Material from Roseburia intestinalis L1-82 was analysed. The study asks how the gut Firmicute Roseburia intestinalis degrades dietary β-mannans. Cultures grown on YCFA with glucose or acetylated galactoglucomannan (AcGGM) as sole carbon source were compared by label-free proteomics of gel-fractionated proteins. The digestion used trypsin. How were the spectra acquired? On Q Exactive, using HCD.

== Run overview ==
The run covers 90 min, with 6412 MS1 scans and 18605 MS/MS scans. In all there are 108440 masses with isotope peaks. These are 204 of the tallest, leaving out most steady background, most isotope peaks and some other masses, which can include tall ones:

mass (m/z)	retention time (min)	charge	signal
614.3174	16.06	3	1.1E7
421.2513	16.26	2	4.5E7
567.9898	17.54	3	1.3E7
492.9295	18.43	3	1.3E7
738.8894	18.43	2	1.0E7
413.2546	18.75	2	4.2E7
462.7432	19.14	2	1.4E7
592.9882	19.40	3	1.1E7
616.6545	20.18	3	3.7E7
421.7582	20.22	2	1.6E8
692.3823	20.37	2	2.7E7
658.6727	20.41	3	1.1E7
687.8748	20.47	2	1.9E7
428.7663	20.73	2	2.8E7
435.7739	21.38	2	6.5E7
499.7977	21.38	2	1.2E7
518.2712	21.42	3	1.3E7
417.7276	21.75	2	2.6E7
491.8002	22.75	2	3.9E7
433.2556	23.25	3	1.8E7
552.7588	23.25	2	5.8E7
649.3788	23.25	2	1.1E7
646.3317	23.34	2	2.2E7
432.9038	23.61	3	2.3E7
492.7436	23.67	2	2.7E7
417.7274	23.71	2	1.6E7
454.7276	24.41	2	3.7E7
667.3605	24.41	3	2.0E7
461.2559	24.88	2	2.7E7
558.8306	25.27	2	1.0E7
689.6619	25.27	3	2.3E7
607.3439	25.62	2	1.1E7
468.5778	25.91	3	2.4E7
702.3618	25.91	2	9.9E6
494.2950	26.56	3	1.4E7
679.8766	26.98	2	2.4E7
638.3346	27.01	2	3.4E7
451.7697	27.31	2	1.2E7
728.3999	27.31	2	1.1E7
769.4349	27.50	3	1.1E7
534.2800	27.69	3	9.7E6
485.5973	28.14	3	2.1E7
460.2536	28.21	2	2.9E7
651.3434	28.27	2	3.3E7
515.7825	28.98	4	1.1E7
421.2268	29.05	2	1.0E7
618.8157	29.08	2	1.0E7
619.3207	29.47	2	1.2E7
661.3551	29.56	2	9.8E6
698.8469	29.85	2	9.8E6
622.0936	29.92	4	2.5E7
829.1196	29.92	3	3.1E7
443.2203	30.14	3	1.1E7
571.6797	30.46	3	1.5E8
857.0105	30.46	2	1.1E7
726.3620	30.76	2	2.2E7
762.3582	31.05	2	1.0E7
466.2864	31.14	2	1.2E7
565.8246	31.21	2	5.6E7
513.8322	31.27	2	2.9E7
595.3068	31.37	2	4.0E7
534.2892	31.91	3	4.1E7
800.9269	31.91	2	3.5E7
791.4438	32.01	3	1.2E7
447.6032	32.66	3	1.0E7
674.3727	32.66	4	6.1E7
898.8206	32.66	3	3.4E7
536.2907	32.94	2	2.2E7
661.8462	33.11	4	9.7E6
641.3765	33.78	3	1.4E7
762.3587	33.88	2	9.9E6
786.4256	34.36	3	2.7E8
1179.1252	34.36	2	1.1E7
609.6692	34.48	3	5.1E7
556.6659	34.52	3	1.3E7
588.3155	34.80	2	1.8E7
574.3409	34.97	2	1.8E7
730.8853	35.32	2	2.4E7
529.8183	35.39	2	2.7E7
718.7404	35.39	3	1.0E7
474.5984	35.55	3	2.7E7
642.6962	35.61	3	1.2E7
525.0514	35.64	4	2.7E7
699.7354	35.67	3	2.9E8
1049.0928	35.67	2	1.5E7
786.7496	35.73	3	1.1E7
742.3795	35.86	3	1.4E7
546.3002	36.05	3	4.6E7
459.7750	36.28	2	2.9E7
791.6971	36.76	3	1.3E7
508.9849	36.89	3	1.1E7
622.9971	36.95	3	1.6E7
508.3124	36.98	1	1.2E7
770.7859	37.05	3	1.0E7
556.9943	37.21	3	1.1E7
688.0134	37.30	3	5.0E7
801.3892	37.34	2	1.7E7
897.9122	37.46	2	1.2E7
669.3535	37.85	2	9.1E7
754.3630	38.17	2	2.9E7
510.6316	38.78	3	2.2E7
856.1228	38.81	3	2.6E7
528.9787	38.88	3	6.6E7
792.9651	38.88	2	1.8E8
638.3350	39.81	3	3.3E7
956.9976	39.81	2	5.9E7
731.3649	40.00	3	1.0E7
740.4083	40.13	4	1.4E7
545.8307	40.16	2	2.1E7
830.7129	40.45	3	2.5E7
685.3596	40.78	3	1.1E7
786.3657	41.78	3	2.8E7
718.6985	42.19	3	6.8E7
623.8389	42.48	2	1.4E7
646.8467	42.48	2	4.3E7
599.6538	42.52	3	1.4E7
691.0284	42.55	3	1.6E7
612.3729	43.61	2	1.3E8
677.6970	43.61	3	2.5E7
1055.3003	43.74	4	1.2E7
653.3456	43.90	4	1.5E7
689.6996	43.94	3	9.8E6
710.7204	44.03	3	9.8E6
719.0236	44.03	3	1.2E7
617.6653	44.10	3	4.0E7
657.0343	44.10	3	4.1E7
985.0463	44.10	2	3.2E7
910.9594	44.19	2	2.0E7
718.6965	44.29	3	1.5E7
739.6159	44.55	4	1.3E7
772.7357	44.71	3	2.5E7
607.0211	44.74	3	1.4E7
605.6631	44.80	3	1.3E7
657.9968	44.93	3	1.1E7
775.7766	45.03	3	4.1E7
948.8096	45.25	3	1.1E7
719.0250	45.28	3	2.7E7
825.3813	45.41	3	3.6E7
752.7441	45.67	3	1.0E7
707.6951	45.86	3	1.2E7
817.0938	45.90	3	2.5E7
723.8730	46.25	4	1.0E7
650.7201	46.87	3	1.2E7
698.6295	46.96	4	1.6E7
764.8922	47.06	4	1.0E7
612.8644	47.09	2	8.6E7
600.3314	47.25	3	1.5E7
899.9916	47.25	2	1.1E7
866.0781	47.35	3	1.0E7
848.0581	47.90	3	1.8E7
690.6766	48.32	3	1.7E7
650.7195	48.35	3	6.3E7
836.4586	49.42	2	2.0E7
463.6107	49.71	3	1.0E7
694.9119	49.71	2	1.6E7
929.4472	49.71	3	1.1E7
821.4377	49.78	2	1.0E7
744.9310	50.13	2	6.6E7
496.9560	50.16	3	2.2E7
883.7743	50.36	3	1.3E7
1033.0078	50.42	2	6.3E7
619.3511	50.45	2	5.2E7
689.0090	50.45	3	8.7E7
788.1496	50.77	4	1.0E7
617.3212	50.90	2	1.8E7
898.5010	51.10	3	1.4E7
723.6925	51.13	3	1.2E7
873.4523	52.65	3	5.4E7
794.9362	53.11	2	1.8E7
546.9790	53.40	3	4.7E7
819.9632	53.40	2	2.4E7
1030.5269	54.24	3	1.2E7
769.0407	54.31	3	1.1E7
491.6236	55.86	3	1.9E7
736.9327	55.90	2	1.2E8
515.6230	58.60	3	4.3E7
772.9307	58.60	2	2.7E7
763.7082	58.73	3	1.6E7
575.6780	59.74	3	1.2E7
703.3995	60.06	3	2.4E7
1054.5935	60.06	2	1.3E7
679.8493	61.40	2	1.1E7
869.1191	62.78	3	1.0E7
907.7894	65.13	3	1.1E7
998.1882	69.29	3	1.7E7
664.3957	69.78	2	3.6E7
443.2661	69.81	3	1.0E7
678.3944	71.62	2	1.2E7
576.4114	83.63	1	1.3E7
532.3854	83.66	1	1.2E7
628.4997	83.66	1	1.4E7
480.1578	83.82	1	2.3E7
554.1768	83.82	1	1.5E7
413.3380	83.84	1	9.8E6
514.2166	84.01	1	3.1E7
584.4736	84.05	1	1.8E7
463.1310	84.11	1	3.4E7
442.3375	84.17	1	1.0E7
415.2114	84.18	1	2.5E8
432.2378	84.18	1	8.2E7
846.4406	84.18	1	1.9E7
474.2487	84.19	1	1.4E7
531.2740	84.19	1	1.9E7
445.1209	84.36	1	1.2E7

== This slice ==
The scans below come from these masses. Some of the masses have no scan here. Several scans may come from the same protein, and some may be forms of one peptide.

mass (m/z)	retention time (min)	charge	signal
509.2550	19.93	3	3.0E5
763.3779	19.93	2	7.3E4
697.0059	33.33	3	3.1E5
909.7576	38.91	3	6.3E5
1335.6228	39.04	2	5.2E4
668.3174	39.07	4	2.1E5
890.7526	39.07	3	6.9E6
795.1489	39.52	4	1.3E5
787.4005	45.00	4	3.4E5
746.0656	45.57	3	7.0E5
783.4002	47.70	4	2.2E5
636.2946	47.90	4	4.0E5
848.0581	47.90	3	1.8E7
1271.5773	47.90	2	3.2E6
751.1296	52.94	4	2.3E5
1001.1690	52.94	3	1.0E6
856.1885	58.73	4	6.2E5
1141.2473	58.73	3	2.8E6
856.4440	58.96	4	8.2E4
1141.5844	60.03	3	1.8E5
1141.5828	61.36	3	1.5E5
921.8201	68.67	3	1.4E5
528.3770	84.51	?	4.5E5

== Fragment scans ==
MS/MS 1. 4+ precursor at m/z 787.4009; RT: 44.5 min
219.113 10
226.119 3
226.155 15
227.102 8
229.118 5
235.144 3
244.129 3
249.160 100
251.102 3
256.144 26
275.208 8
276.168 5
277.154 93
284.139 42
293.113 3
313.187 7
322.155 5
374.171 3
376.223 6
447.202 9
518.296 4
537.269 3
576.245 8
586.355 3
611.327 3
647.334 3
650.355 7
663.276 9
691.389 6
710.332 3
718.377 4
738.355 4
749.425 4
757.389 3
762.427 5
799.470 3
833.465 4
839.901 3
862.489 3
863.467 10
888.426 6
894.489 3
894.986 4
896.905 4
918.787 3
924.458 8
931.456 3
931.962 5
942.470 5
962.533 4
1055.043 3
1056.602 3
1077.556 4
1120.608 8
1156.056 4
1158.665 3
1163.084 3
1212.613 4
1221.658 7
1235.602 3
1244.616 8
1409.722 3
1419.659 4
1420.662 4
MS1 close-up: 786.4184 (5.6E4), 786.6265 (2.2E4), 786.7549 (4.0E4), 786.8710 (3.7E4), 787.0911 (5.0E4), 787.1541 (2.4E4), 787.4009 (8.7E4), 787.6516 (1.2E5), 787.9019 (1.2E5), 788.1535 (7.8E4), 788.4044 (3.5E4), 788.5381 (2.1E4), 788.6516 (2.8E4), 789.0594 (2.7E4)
Potential peptides: {"LYVPWYESPKPEFTGMTGTVNVLM(ox)N(deam)KK": "98%"}
Peak identities: 275.21 is y2, 537.27 is y4, 650.36 is y5, 749.43 is y6, 863.47 is y7, 962.53 is y8, 1120.61 is y10, 1221.66 is y11, 611.33 is y11++, 1409.72 is y13, 942.47 is y17++, 1055.04 is y19++, 1163.08 is y21++, 1244.62 is y22++, 924.46 is y24+++, 277.15 is b2, 376.22 is b3, 586.36 is y5-CH4SO, 799.47 is y7-CH4SO, 1056.60 is y10-CH4SO, 1212.61 is y22-CH4SO++, 1235.60 is y22-H2O++, 249.16 is a2, 226.16 is int. PK, 227.10 is int. PE, 244.13 is int. N(deam)K, 256.14 is int. PW-CO, 284.14 is int. PW, 293.11 is int. YE, 313.19 is int. SPK, 374.17 is int. PEF, 447.20 is int. PWY, 576.25 is int. PWYE, 663.28 is int. PWYES

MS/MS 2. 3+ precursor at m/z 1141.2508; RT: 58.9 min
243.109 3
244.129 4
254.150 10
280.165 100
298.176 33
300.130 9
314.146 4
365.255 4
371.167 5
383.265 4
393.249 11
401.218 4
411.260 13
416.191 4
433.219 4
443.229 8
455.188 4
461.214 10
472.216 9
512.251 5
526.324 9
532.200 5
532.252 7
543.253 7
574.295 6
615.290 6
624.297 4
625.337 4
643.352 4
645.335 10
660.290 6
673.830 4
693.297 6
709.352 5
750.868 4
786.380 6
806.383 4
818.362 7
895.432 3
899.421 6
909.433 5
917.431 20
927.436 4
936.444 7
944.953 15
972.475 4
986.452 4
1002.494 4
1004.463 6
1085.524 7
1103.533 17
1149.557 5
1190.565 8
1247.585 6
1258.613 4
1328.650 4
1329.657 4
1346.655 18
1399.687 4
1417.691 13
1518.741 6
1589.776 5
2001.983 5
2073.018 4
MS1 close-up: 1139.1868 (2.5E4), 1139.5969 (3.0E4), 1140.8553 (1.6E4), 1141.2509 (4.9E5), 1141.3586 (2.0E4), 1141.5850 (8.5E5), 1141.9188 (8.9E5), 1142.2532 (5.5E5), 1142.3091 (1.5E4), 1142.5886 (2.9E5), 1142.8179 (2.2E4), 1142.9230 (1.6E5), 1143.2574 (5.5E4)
Potential peptides: {"TGNSGDKGTVSVSGVATANNALAGGGAFAISYPVTLP": "90%"}
Peak identities: 526.32 is y5, 532.20 is b6, 660.29 is b7, 818.36 is b9, 917.43 is b10, 1004.46 is b11, 1103.53 is b12, 1190.57 is b13, 1247.59 is b14, 624.30 is b14++, 1346.66 is b15, 673.83 is b15++, 1417.69 is b16, 709.35 is b16++, 1518.74 is b17, 1589.78 is b18, 909.43 is b20++, 944.95 is b21++, 2001.98 is b22, 2073.02 is b23, 411.26 is y4-H2O, 899.42 is b10-H2O, 986.45 is b11-H2O, 1085.52 is b12-H2O, 615.29 is b14-H2O++, 1328.65 is b15-H2O, 1399.69 is b16-H2O, 750.87 is b17-H2O++, 786.38 is b18-H2O++, 936.44 is b21-NH3++, 1149.56 is b27-NH3++, 1258.61 is b29-NH3++, 243.11 is int. AGGG, 244.13 is int. DK, 280.17 is int. PVT-H2O, 298.18 is int. PVT, 300.13 is int. ANN, 371.17 is int. ANNA, 1329.66 is b15-H2O isotope

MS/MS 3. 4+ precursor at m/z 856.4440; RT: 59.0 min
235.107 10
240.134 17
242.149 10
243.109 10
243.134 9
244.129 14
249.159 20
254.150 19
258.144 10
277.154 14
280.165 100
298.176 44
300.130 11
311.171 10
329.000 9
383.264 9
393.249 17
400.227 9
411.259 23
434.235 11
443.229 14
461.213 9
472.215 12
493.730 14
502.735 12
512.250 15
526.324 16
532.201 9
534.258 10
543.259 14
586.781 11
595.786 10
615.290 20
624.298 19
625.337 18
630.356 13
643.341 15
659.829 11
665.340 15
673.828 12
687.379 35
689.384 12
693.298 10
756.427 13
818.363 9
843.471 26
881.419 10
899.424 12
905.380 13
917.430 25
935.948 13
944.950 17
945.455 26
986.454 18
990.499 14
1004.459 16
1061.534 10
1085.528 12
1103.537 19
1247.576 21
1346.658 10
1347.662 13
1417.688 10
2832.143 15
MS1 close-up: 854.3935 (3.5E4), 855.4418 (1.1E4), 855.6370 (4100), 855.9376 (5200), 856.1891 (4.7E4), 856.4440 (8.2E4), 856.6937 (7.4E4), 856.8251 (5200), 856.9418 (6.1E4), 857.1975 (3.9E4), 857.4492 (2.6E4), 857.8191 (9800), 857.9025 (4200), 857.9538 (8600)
Potential peptides: {"TGNSGDKGTVSVSGVATANNALAGGGAFAISYPVTLP as its M+1 isotope": "85%"}
Peak identities: 526.32 is y5, 689.38 is y6, 532.20 is b6, 818.36 is b9, 917.43 is b10, 1004.46 is b11, 502.74 is b11++, 1103.54 is b12, 595.79 is b13++, 1247.58 is b14, 624.30 is b14++, 1346.66 is b15, 673.83 is b15++, 1417.69 is b16, 944.95 is b21++, 411.26 is y4-H2O, 899.42 is b10-H2O, 986.45 is b11-H2O, 493.73 is b11-H2O++, 1085.53 is b12-H2O, 543.26 is b12-H2O++, 586.78 is b13-H2O++, 615.29 is b14-H2O++, 935.95 is b21-H2O++, 240.13 is int. GTV-H2O, 242.15 is int. LAG, 243.11 is int. AGGG, 244.13 is int. VSG, 258.14 is int. GTV, 280.17 is int. PVT-H2O, 298.18 is int. PVT, 300.13 is int. ANN, 945.46 is b21++ isotope, 1347.66 is b15 isotope

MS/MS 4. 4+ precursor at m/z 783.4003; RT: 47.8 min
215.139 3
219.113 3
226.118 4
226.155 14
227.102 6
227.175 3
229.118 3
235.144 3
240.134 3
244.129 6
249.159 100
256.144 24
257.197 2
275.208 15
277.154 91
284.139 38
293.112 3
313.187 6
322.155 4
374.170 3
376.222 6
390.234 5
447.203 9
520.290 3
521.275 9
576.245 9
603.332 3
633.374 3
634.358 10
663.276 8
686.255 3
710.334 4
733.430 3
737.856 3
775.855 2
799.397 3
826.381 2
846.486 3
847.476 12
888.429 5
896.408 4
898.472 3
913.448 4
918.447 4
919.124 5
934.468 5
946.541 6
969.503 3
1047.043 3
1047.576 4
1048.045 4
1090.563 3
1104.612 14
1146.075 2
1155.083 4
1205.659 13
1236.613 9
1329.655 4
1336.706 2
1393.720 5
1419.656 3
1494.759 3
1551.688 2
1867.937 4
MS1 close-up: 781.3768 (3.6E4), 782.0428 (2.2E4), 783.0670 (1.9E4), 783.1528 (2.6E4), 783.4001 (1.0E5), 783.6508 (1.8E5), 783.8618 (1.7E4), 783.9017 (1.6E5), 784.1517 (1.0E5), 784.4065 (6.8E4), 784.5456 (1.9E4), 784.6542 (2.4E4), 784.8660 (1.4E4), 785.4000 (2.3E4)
Against scan 1, this peptide measures about 16.00 Da lighter. Recurring here: scan 1's b2, b3 and y2. Shifted by that mass: that scan's y4 to 521.28, y5 to 634.36, y6 to 733.43, y7 to 847.48, y8 to 946.54.
Potential peptides: {"LYVPWYESPKPEFTGMTGTVNVLMN(deam)KK": "99%"}
Peak identities: 275.21 is y2, 390.23 is y3, 521.28 is y4, 634.36 is y5, 733.43 is y6, 847.48 is y7, 946.54 is y8, 1047.58 is y9, 1104.61 is y10, 1205.66 is y11, 603.33 is y11++, 1336.71 is y12, 1393.72 is y13, 1494.76 is y14, 1867.94 is y17, 934.47 is y17++, 1047.04 is y19++, 1090.56 is y20++, 1155.08 is y21++, 1236.61 is y22++, 1329.66 is y23++, 919.12 is y24+++, 277.15 is b2, 376.22 is b3, 257.20 is y2-H2O, 1146.08 is y21-H2O++, 249.16 is a2, 226.16 is int. PK, 227.10 is int. PE, 244.13 is int. N(deam)K, 256.14 is int. PW-CO, 284.14 is int. PW, 293.11 is int. YE, 313.19 is int. SPK, 374.17 is int. PEF, 447.20 is int. PWY, 576.25 is int. PWYE, 663.28 is int. PWYES

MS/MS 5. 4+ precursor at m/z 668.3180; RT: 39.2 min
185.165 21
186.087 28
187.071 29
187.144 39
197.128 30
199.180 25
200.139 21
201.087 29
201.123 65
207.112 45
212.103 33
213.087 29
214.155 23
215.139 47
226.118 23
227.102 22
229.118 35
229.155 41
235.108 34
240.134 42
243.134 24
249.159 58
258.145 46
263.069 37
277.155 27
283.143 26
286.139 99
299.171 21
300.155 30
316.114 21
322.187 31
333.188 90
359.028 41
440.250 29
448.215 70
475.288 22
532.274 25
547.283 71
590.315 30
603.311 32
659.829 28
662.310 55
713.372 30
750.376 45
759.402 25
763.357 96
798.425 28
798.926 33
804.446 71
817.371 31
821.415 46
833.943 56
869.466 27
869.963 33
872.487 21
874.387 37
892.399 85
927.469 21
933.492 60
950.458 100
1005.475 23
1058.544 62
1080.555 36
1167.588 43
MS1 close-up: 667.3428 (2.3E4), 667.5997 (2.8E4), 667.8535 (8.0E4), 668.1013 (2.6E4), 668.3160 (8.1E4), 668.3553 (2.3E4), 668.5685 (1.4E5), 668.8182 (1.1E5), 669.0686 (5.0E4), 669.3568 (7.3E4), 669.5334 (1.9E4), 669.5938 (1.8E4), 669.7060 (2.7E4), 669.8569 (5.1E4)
Potential peptides: {"KSTNTAFAELADGEETIETDVDTGR": "99%"}
Peak identities: 333.19 is y3, 448.22 is y4, 547.28 is y5, 662.31 is y6, 763.36 is y7, 892.40 is y8, 1005.48 is y9, 532.27 is b5, 603.31 is b6, 750.38 is b7, 821.42 is b8, 950.46 is b9, 874.39 is y8-H2O, 299.17 is b3-H2O, 300.16 is b3-NH3, 207.11 is b4-H2O++, 316.11 is int. GEE

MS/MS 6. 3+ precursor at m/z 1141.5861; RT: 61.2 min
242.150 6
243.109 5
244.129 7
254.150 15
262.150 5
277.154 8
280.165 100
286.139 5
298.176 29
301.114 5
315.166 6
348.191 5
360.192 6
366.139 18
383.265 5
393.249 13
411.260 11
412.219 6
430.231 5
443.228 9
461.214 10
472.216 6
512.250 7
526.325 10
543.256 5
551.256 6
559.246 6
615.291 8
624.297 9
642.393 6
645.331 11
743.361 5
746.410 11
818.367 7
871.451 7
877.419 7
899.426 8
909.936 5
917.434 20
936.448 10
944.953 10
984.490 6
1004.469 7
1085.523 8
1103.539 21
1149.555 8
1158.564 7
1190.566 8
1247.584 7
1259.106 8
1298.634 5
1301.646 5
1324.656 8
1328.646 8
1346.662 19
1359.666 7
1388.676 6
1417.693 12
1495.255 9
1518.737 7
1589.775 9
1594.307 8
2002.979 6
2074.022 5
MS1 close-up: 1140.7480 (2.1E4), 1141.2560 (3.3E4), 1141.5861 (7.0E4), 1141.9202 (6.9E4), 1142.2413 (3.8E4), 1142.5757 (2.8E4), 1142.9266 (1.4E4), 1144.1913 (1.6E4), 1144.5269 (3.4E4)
Potential peptides: {"TGNSGDKGTVSVSGVATANNALAGGGAFAISYPVTLP as its M+1 isotope": "55%", "TGNSGDKGTVSVSGVATANN(deam)ALAGGGAFAISYPVTLP": "20%", "TGNSGDKGTVSVSGVATAN(deam)NALAGGGAFAISYPVTLP": "10%"}
Peak identities for the first candidate: 526.33 is y5, 818.37 is b9, 917.43 is b10, 1004.47 is b11, 1103.54 is b12, 1190.57 is b13, 1247.58 is b14, 624.30 is b14++, 1346.66 is b15, 1417.69 is b16, 1518.74 is b17, 1589.78 is b18, 944.95 is b21++, 411.26 is y4-H2O, 899.43 is b10-H2O, 1085.52 is b12-H2O, 615.29 is b14-H2O++, 1328.65 is b15-H2O, 936.45 is b21-NH3++, 1149.56 is b27-NH3++, 242.15 is int. LAG, 243.11 is int. AGGG, 244.13 is int. VSG, 280.17 is int. PVT-H2O, 298.18 is int. PVT, 315.17 is int. SGVA, 360.19 is int. YPV

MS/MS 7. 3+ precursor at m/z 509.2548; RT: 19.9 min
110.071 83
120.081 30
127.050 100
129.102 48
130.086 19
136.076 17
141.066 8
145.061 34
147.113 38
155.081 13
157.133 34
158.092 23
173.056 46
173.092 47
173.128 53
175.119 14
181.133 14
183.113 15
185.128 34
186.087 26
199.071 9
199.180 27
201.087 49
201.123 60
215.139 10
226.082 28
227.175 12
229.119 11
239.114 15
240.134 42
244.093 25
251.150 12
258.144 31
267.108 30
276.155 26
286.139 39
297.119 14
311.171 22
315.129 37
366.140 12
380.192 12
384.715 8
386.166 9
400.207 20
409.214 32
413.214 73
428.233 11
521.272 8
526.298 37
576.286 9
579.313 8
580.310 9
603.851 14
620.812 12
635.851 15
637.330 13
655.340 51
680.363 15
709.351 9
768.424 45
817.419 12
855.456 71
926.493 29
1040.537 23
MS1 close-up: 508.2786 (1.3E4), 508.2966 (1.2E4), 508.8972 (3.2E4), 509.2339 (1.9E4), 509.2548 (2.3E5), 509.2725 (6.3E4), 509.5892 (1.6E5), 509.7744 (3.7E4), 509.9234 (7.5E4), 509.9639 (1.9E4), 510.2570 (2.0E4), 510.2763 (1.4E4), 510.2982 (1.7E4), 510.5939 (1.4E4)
Potential peptides: {"GDLAENASLEIHEK": "99%"}
Peak identities: 147.11 is y1, 276.16 is y2, 413.21 is y3, 526.30 is y4, 655.34 is y5, 768.42 is y6, 384.72 is y6++, 855.46 is y7, 428.23 is y7++, 926.49 is y8, 1040.54 is y9, 620.81 is y11++, 173.06 is b2, 286.14 is b3, 129.10 is y1-H2O, 130.09 is y1-NH3, 637.33 is y5-H2O, 576.29 is y10-H2O++, 145.06 is a2, 258.14 is a3, 297.12 is int. AEN-H2O, 315.13 is int. AEN, 380.19 is int. EIH, 386.17 is int. AENA, 110.07 is Imm-H

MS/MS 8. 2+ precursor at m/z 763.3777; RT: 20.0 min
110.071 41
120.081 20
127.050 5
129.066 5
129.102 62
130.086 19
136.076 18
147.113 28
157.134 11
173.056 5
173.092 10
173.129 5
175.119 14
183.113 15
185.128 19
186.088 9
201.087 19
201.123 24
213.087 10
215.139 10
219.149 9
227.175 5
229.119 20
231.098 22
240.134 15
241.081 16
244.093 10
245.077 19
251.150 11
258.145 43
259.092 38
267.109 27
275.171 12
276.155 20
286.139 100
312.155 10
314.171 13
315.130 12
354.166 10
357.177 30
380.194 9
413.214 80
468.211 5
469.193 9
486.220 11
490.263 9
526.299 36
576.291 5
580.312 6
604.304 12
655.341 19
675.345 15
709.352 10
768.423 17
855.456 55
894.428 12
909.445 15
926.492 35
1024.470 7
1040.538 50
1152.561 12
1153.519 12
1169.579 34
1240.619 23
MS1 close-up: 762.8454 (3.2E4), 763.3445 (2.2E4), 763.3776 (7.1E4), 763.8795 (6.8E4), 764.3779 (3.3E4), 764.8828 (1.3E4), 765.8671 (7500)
Same neutral mass as scan 7, in a different charge state and at about the same time. Recurring here: that scan's y2, y3, y4, y5, y6, y7, y8 and y9.
Potential peptides: {"GDLAENASLEIHEK": "99%"}
Peak identities: 147.11 is y1, 276.16 is y2, 413.21 is y3, 526.30 is y4, 655.34 is y5, 768.42 is y6, 855.46 is y7, 926.49 is y8, 1040.54 is y9, 1169.58 is y10, 1240.62 is y11, 173.06 is b2, 286.14 is b3, 357.18 is b4, 486.22 is b5, 129.10 is y1-H2O, 130.09 is y1-NH3, 1152.56 is y10-NH3, 576.29 is y10-H2O++, 468.21 is b5-H2O, 258.15 is a3, 157.13 is int. LA-CO, 173.09 is int. AE-CO, 173.13 is int. SL-CO, 183.11 is int. SL-H2O, 185.13 is int. LA, 186.09 is int. NA, 201.09 is int. AE, 201.12 is int. SL, 229.12 is int. DL, 244.09 is int. EN, 251.15 is int. IH, 267.11 is int. HE, 314.17 is int. LAE, 315.13 is int. AEN, 380.19 is int. EIH, 110.07 is Imm-H
Looks chimeric with: EELDEFSANSQQK (2+), giving 259.09 is b2, 275.17 is y2, 490.26 is y4, 604.30 is y5, 675.35 is y6, 909.45 is y8, 1153.52 is y10

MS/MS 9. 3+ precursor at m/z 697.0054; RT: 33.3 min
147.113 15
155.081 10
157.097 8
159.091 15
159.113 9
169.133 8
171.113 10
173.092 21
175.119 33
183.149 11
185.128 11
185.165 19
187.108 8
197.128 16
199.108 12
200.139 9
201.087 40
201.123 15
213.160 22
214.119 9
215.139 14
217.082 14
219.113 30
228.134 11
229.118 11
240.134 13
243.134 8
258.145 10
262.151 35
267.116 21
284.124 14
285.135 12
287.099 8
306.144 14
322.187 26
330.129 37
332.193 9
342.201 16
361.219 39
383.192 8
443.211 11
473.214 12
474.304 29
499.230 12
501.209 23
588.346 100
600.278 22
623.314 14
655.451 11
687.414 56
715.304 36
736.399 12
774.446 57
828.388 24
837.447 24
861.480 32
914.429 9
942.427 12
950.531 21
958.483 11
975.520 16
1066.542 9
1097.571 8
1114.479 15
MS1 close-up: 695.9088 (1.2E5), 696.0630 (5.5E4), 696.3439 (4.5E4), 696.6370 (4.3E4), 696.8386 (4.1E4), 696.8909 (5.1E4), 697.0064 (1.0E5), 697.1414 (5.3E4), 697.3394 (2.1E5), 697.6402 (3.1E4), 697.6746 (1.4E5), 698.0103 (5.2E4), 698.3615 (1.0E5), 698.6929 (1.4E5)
Potential peptides: {"TDFHVDINGDNSSVNLVSR": "99%"}
Peak identities: 175.12 is y1, 262.15 is y2, 361.22 is y3, 474.30 is y4, 588.35 is y5, 687.41 is y6, 774.45 is y7, 861.48 is y8, 975.52 is y9, 217.08 is b2, 501.21 is b4, 600.28 is b5, 715.30 is b6, 828.39 is b7, 942.43 is b8, 1114.48 is b10, 914.43 is b17++, 473.21 is a4, 159.11 is int. SV-CO, 185.17 is int. LV-CO, 187.11 is int. SV, 200.14 is int. IN-CO, 201.12 is int. DI-CO, 213.16 is int. LV, 214.12 is int. VN, 228.13 is int. IN, 229.12 is int. DI, 285.14 is int. FH, 287.10 is int. NGD, 499.23 is int. DFHV

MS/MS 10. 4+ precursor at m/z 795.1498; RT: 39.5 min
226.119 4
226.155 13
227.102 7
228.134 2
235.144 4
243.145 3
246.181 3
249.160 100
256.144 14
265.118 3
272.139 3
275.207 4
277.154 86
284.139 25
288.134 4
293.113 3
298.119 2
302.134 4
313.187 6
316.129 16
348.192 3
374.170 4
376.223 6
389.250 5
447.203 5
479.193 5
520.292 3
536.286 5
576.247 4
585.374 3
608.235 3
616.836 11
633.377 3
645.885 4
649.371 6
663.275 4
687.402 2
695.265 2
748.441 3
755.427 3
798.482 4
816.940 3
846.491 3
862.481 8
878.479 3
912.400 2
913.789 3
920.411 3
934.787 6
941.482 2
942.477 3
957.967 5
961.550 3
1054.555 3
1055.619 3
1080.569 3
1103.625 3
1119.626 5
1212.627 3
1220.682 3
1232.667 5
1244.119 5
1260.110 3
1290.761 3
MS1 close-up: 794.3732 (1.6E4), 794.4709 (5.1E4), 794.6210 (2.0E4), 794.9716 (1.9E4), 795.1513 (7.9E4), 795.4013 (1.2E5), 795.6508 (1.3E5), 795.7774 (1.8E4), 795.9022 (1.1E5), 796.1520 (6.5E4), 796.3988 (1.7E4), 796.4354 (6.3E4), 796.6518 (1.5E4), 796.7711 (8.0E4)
Against scan 1, this peptide measures about 31.00 Da heavier. Shared peaks include that scan's b2, b3 and y2. Moved by the same mass, divided by the ion's charge: that scan's y17++ to 957.97, y22++ to 1260.11, y24+++ to 934.79.
Potential peptides: {"LYVPWYESPKPEFTGM(diox)TGTVNVLM(ox)NKK": "70%", "LYVPW(diox)YESPKPEFTGMTGTVNVLM(ox)NKK": "10%"}
Peak identities for the first candidate: 275.21 is y2, 389.25 is y3, 536.29 is y4, 649.37 is y5, 748.44 is y6, 862.48 is y7, 961.55 is y8, 1119.63 is y10, 957.97 is y17++, 1260.11 is y22++, 934.79 is y24+++, 277.15 is b2, 376.22 is b3, 585.37 is y5-CH4SO, 798.48 is y7-CH4SO, 1055.62 is y10-CH4SO, 249.16 is a2, 226.16 is int. PK, 227.10 is int. PE, 243.15 is int. NK, 256.14 is int. PW-CO, 265.12 is int. YE-CO, 284.14 is int. PW, 293.11 is int. YE, 313.19 is int. SPK, 374.17 is int. PEF, 447.20 is int. PWY, 479.19 is int. WYE, 576.25 is int. PWYE, 663.28 is int. PWYES, 695.27 is int. PEFTGM(diox)

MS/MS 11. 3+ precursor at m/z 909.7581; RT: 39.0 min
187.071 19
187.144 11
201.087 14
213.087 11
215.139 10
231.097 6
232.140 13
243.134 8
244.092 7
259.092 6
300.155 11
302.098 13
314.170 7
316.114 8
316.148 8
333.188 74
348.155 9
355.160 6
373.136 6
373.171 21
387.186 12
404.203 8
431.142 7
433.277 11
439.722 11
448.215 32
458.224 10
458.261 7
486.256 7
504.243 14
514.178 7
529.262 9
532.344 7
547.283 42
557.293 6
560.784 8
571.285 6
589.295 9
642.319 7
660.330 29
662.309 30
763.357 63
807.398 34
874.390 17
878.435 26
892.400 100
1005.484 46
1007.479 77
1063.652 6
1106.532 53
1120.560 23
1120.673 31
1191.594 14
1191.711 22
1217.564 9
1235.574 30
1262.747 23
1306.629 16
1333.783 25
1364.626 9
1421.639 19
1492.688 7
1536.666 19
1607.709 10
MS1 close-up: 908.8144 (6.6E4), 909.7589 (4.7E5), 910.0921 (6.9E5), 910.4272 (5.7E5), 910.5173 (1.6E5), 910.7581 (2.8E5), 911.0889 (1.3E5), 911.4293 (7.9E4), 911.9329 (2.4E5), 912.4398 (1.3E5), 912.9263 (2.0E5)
Potential peptides: {"(cam)-KSTNTAFAELADGEETIETDVDTGR": "40%", "K(cam)STNTAFAELADGEETIETDVDTGR": "30%"}
Peak identities for the first candidate: 232.14 is y2, 333.19 is y3, 448.22 is y4, 547.28 is y5, 662.31 is y6, 763.36 is y7, 892.40 is y8, 1005.48 is y9, 1106.53 is y10, 1235.57 is y11, 1364.63 is y12, 1421.64 is y13, 1536.67 is y14, 1607.71 is y15, 589.30 is b5, 660.33 is b6, 807.40 is b7, 404.20 is b7++, 878.44 is b8, 439.72 is b8++, 1007.48 is b9, 504.24 is b9++, 1120.56 is b10, 560.78 is b10++, 1191.59 is b11, 1306.63 is b12, 1492.69 is b14, 874.39 is y8-H2O, 1217.56 is y11-H2O, 571.29 is b5-H2O, 642.32 is b6-H2O, 187.07 is int. AD, 187.14 is int. TI-CO, 201.09 is int. AE, 213.09 is int. ET-H2O, 215.14 is int. TI, 231.10 is int. ET, 243.13 is int. EL, 244.09 is int. ADG, 259.09 is int. EE, 300.16 is int. LAD, 302.10 is int. DGE, 314.17 is int. AEL, 316.11 is int. GEE, 316.15 is int. TDV, 348.16 is int. FAE, 373.14 is int. ADGE, 373.17 is int. VDTG, 431.14 is int. DGEE

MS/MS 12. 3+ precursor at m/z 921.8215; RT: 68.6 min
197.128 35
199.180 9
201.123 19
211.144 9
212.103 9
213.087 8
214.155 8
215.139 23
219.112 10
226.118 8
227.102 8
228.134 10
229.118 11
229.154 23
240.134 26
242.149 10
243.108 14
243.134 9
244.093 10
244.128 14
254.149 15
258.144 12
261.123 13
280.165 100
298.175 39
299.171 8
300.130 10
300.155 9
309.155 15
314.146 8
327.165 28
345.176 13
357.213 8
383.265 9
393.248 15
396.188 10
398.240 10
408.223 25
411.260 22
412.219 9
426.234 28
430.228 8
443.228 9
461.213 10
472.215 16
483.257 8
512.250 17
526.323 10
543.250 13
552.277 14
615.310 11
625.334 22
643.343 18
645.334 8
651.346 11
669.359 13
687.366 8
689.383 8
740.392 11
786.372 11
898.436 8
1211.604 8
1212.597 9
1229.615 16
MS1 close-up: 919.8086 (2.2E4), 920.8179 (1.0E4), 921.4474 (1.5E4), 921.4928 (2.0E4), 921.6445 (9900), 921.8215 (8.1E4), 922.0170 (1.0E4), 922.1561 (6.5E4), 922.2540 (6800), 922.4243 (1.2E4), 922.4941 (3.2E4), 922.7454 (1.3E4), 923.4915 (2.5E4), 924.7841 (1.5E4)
Potential peptides: {"GTVSVSGVATANNALAGGGAFAISYPVTLP as its M+1 isotope": "60%"}
Peak identities: 229.15 is y2, 526.32 is y5, 689.38 is y6, 258.14 is b3, 345.18 is b4, 687.37 is b8, 1229.62 is b14, 211.14 is y2-H2O, 411.26 is y4-H2O, 240.13 is b3-H2O, 327.17 is b4-H2O, 426.23 is b5-H2O, 669.36 is b8-H2O, 740.39 is b9-H2O, 1211.60 is b14-H2O, 226.12 is int. VSG-H2O, 228.13 is int. GVA, 242.15 is int. LAG, 243.11 is int. AGGG, 244.13 is int. VSG, 280.17 is int. PVT-H2O, 298.18 is int. PVT, 299.17 is int. NAL, 300.13 is int. ANN, 1212.60 is b14-H2O isotope

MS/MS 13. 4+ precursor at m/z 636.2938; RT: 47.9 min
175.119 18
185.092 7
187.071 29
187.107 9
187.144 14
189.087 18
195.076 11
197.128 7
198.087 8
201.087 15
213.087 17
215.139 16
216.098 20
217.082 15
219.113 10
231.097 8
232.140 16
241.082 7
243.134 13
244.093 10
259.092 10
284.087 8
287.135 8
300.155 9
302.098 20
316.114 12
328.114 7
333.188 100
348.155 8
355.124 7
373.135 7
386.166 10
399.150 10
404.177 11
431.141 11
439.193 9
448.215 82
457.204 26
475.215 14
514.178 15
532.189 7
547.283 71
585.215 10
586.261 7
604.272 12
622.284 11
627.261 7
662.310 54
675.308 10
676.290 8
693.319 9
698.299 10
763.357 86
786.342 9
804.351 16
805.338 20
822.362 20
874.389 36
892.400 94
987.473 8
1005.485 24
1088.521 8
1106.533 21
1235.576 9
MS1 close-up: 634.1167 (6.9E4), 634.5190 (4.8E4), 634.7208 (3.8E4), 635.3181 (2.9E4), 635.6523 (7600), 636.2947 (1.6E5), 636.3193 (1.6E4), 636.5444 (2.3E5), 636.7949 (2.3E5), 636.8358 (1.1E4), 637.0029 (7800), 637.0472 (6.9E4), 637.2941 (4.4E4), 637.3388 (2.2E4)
Relative to scan 5, the neutral mass is about 128.10 Da lighter. Recurring here: scan 5's y3, y4, y5, y6, y7, y8 and y9. Shifted by that mass: that scan's b5 to 404.18 (b4 here), b6 to 475.22 (b5 here), b7 to 622.28 (b6 here), b8 to 693.32 (b7 here), b9 to 822.36 (b8 here).
Potential peptides: {"STNTAFAELADGEETIETDVDTGR": "99%"}
Peak identities: 175.12 is y1, 232.14 is y2, 333.19 is y3, 448.22 is y4, 547.28 is y5, 662.31 is y6, 763.36 is y7, 892.40 is y8, 1005.49 is y9, 1106.53 is y10, 1235.58 is y11, 804.35 is y15++, 189.09 is b2, 404.18 is b4, 475.22 is b5, 622.28 is b6, 693.32 is b7, 822.36 is b8, 216.10 is y4-NH3++, 874.39 is y8-H2O, 987.47 is y9-H2O, 1088.52 is y10-H2O, 386.17 is b4-H2O, 457.20 is b5-H2O, 604.27 is b6-H2O, 675.31 is b7-H2O, 676.29 is b7-NH3, 805.34 is b8-NH3, 187.07 is int. AD, 187.14 is int. TI-CO, 197.13 is int. TI-H2O, 201.09 is int. AE, 213.09 is int. ET-H2O, 215.14 is int. TI, 217.08 is int. TD, 219.11 is int. AF, 231.10 is int. ET, 241.08 is int. EE-H2O, 243.13 is int. EL, 244.09 is int. ADG, 259.09 is int. EE, 284.09 is int. DGE-H2O, 287.14 is int. NTA, 300.16 is int. LAD, 302.10 is int. DGE, 316.11 is int. GEE, 348.16 is int. FAE, 373.14 is int. ADGE, 431.14 is int. DGEE

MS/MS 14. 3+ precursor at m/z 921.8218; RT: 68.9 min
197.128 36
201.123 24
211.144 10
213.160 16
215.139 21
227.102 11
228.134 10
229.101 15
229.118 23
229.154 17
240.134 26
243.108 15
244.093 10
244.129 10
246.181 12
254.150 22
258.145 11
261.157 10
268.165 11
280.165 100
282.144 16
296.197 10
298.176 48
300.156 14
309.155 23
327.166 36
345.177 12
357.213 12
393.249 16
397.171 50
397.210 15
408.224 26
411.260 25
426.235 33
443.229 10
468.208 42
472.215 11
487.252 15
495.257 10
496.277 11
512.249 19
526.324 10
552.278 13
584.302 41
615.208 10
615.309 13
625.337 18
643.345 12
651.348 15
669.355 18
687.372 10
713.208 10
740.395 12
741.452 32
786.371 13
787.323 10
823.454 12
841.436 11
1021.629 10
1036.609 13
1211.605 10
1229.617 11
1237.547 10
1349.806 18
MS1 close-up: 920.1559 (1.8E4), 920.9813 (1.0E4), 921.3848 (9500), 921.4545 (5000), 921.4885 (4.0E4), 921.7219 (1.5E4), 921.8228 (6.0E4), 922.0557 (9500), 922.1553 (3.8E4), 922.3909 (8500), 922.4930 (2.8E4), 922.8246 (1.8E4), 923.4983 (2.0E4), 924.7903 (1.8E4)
Potential peptides: {"GTVSVSGVATANNALAGGGAFAISYPVTLP as its M+1 isotope": "60%"}
Peak identities: 229.15 is y2, 526.32 is y5, 258.15 is b3, 345.18 is b4, 687.37 is b8, 1229.62 is b14, 211.14 is y2-H2O, 411.26 is y4-H2O, 240.13 is b3-H2O, 327.17 is b4-H2O, 426.24 is b5-H2O, 669.36 is b8-H2O, 740.40 is b9-H2O, 841.44 is b10-H2O, 1211.61 is b14-H2O, 228.13 is int. GVA, 243.11 is int. AGGG, 244.13 is int. VSG, 280.17 is int. PVT-H2O, 298.18 is int. PVT

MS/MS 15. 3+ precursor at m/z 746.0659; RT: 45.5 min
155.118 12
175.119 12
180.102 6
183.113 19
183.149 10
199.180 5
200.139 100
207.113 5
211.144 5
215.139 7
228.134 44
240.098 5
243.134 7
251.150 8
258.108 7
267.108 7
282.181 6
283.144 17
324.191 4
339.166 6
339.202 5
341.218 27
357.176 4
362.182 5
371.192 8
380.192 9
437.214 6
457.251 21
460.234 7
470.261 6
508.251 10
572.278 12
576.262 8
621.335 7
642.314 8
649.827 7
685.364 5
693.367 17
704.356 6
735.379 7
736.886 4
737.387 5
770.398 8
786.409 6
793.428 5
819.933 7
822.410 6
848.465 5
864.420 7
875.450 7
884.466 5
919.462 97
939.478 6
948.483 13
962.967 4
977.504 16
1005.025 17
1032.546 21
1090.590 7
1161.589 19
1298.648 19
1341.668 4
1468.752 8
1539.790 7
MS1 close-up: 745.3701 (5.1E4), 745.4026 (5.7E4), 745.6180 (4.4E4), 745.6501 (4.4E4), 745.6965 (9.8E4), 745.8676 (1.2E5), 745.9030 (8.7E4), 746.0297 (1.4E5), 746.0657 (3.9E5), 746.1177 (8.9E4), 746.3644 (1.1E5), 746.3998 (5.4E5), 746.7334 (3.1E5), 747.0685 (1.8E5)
Potential peptides: {"NLLEQVAGLHEIPEGAYNIR": "99%"}
Peak identities: 175.12 is y1, 693.37 is y6, 822.41 is y7, 919.46 is y8, 460.23 is y8++, 1032.55 is y9, 1161.59 is y10, 1298.65 is y11, 649.83 is y11++, 1468.75 is y13, 1539.79 is y14, 770.40 is y14++, 819.93 is y15++, 948.48 is y17++, 1005.03 is y18++, 228.13 is b2, 341.22 is b3, 470.26 is b4, 875.45 is y16-NH3++, 939.48 is y17-H2O++, 324.19 is b3-NH3, 200.14 is a2, 183.15 is int. IP-CO, 211.14 is int. IP, 215.14 is int. LE-CO, 240.10 is int. EQ-H2O, 243.13 is int. LE, 251.15 is int. LH, 258.11 is int. EQ, 267.11 is int. HE, 339.17 is int. EQV-H2O, 357.18 is int. EQV, 362.18 is int. LHE-H2O, 371.19 is int. LEQ, 380.19 is int. LHE, 437.21 is int. GLHE
Looks chimeric with: YAPIQSGIM(ox)VTIHAYTGDQMTLDGPQR (4+), giving 457.25 is y4, 572.28 is y5, 685.36 is y6, 786.41 is y7

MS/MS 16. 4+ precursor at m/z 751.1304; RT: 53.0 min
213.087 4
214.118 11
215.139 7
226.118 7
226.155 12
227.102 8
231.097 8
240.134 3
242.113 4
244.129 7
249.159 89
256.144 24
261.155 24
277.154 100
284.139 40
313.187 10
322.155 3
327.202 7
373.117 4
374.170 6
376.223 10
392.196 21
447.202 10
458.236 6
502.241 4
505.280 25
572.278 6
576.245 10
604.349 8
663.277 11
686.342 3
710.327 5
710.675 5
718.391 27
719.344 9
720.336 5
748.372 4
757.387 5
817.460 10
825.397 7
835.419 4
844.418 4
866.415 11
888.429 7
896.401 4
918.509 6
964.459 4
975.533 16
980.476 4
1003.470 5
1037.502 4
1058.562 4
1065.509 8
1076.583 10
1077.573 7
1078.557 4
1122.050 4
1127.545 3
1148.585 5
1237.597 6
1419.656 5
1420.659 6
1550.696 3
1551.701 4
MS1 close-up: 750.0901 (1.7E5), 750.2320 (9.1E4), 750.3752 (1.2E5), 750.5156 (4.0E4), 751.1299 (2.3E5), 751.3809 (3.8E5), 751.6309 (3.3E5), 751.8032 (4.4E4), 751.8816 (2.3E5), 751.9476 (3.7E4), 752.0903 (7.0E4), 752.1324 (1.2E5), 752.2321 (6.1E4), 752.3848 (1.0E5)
Compared with scan 4, the neutral mass is about 129.08 Da lighter. The peaks in common include scan 4's b2 and b3. Moved by the same mass: scan 4's y3 to 261.16 (y2 here), y4 to 392.20 (y3 here), y5 to 505.28 (y4 here), y6 to 604.35 (y5 here), y7 to 718.39 (y6 here).
Potential peptides: {"LYVPWYESPKPEFTGMTGTVNVLMNK": "90%"}
Peak identities: 261.16 is y2, 392.20 is y3, 505.28 is y4, 604.35 is y5, 718.39 is y6, 817.46 is y7, 918.51 is y8, 975.53 is y9, 1076.58 is y10, 277.15 is b2, 376.22 is b3, 244.13 is y2-NH3, 1058.56 is y10-H2O, 748.37 is y14-NH3++, 249.16 is a2, 214.12 is int. VN, 226.16 is int. PK, 227.10 is int. PE, 256.14 is int. PW-CO, 284.14 is int. PW, 313.19 is int. SPK, 327.20 is int. NVL, 374.17 is int. PEF, 447.20 is int. PWY, 576.25 is int. PWYE, 663.28 is int. PWYES

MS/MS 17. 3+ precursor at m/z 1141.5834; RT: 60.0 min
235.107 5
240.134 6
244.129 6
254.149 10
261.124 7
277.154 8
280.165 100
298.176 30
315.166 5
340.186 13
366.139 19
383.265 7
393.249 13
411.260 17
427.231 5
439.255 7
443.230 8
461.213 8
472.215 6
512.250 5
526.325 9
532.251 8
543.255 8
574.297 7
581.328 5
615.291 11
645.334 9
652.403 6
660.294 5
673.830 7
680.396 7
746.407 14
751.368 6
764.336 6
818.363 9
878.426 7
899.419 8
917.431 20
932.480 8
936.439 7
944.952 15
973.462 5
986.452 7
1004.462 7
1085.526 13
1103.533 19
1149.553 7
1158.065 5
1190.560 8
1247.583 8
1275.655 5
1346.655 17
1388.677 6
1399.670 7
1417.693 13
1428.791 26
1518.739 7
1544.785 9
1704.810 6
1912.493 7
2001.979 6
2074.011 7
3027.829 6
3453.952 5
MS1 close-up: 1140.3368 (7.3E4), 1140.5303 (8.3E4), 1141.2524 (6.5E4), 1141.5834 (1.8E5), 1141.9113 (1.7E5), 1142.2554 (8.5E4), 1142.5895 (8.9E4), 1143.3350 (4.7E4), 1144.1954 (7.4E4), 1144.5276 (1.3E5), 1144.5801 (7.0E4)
Potential peptides: {"TGNSGDKGTVSVSGVATANNALAGGGAFAISYPVTLP as its M+1 isotope": "90%"}
Peak identities: 526.33 is y5, 660.29 is b7, 818.36 is b9, 917.43 is b10, 1004.46 is b11, 1103.53 is b12, 1190.56 is b13, 1247.58 is b14, 1346.66 is b15, 673.83 is b15++, 1417.69 is b16, 1518.74 is b17, 944.95 is b21++, 2001.98 is b22, 1158.07 is b27++, 411.26 is y4-H2O, 899.42 is b10-H2O, 986.45 is b11-H2O, 1085.53 is b12-H2O, 615.29 is b14-H2O++, 1399.67 is b16-H2O, 936.44 is b21-NH3++, 1149.55 is b27-NH3++, 244.13 is int. VSG, 280.17 is int. PVT-H2O, 298.18 is int. PVT, 315.17 is int. SGVA

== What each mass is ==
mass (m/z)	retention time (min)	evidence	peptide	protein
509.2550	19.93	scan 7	GDLAENASLEIHEK	sufB
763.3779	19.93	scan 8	GDLAENASLEIHEK	sufB
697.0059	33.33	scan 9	TDFHVDINGDNSSVNLVSR	sufB
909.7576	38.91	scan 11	(cam)-KSTNTAFAELADGEETIETDVDTGR (only a guess)	Uncharacterized protein (C7GGY8), if the peptide is right
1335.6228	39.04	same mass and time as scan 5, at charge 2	KSTNTAFAELADGEETIETDVDTGR	Uncharacterized protein (C7GGY8)
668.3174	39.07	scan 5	KSTNTAFAELADGEETIETDVDTGR	Uncharacterized protein (C7GGY8)
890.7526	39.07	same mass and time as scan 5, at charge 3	KSTNTAFAELADGEETIETDVDTGR	Uncharacterized protein (C7GGY8)
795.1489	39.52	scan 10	LYVPWYESPKPEFTGM(diox)TGTVNVLM(ox)NKK (site uncertain)	Uncharacterized protein (C7GGY8)
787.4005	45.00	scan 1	LYVPWYESPKPEFTGMTGTVNVLM(ox)N(deam)KK	Uncharacterized protein (C7GGY8)
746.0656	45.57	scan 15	NLLEQVAGLHEIPEGAYNIR	sufB
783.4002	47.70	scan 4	LYVPWYESPKPEFTGMTGTVNVLMN(deam)KK	Uncharacterized protein (C7GGY8)
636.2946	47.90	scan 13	STNTAFAELADGEETIETDVDTGR	Uncharacterized protein (C7GGY8)
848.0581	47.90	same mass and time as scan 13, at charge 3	STNTAFAELADGEETIETDVDTGR	Uncharacterized protein (C7GGY8)
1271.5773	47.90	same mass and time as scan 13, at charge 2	STNTAFAELADGEETIETDVDTGR	Uncharacterized protein (C7GGY8)
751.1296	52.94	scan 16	LYVPWYESPKPEFTGMTGTVNVLMNK	Uncharacterized protein (C7GGY8)
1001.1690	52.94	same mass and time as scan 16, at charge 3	LYVPWYESPKPEFTGMTGTVNVLMNK	Uncharacterized protein (C7GGY8)
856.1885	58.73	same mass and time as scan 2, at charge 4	TGNSGDKGTVSVSGVATANNALAGGGAFAISYPVTLP	Uncharacterized protein (C7GGY8)
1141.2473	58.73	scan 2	TGNSGDKGTVSVSGVATANNALAGGGAFAISYPVTLP	Uncharacterized protein (C7GGY8)
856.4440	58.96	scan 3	TGNSGDKGTVSVSGVATANNALAGGGAFAISYPVTLP as its M+1 isotope	Uncharacterized protein (C7GGY8)
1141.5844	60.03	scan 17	TGNSGDKGTVSVSGVATANNALAGGGAFAISYPVTLP as its M+1 isotope	Uncharacterized protein (C7GGY8)
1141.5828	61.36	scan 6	TGNSGDKGTVSVSGVATANNALAGGGAFAISYPVTLP as its M+1 isotope (modification uncertain)	Uncharacterized protein (C7GGY8)
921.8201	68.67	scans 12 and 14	GTVSVSGVATANNALAGGGAFAISYPVTLP as its M+1 isotope (uncertain)	Uncharacterized protein (C7GGY8), if the peptide is right
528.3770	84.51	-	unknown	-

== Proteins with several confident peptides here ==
- Scans 1, 2, 3, 4, 5, 6, 10, 13, 16 and 17: 5 peptides of Uncharacterized protein (RIL182_01434, C7GGY8). These scans cover residues 88-175 of its 175 residues. Scans 11, 12 and 14 may belong here too.
- Scans 7, 8, 9 and 15: 3 peptides of FeS cluster assembly protein SufB (sufB, C7GG35). These scans cover residues 17-36, 184-197 and 208-226 of its 315 residues.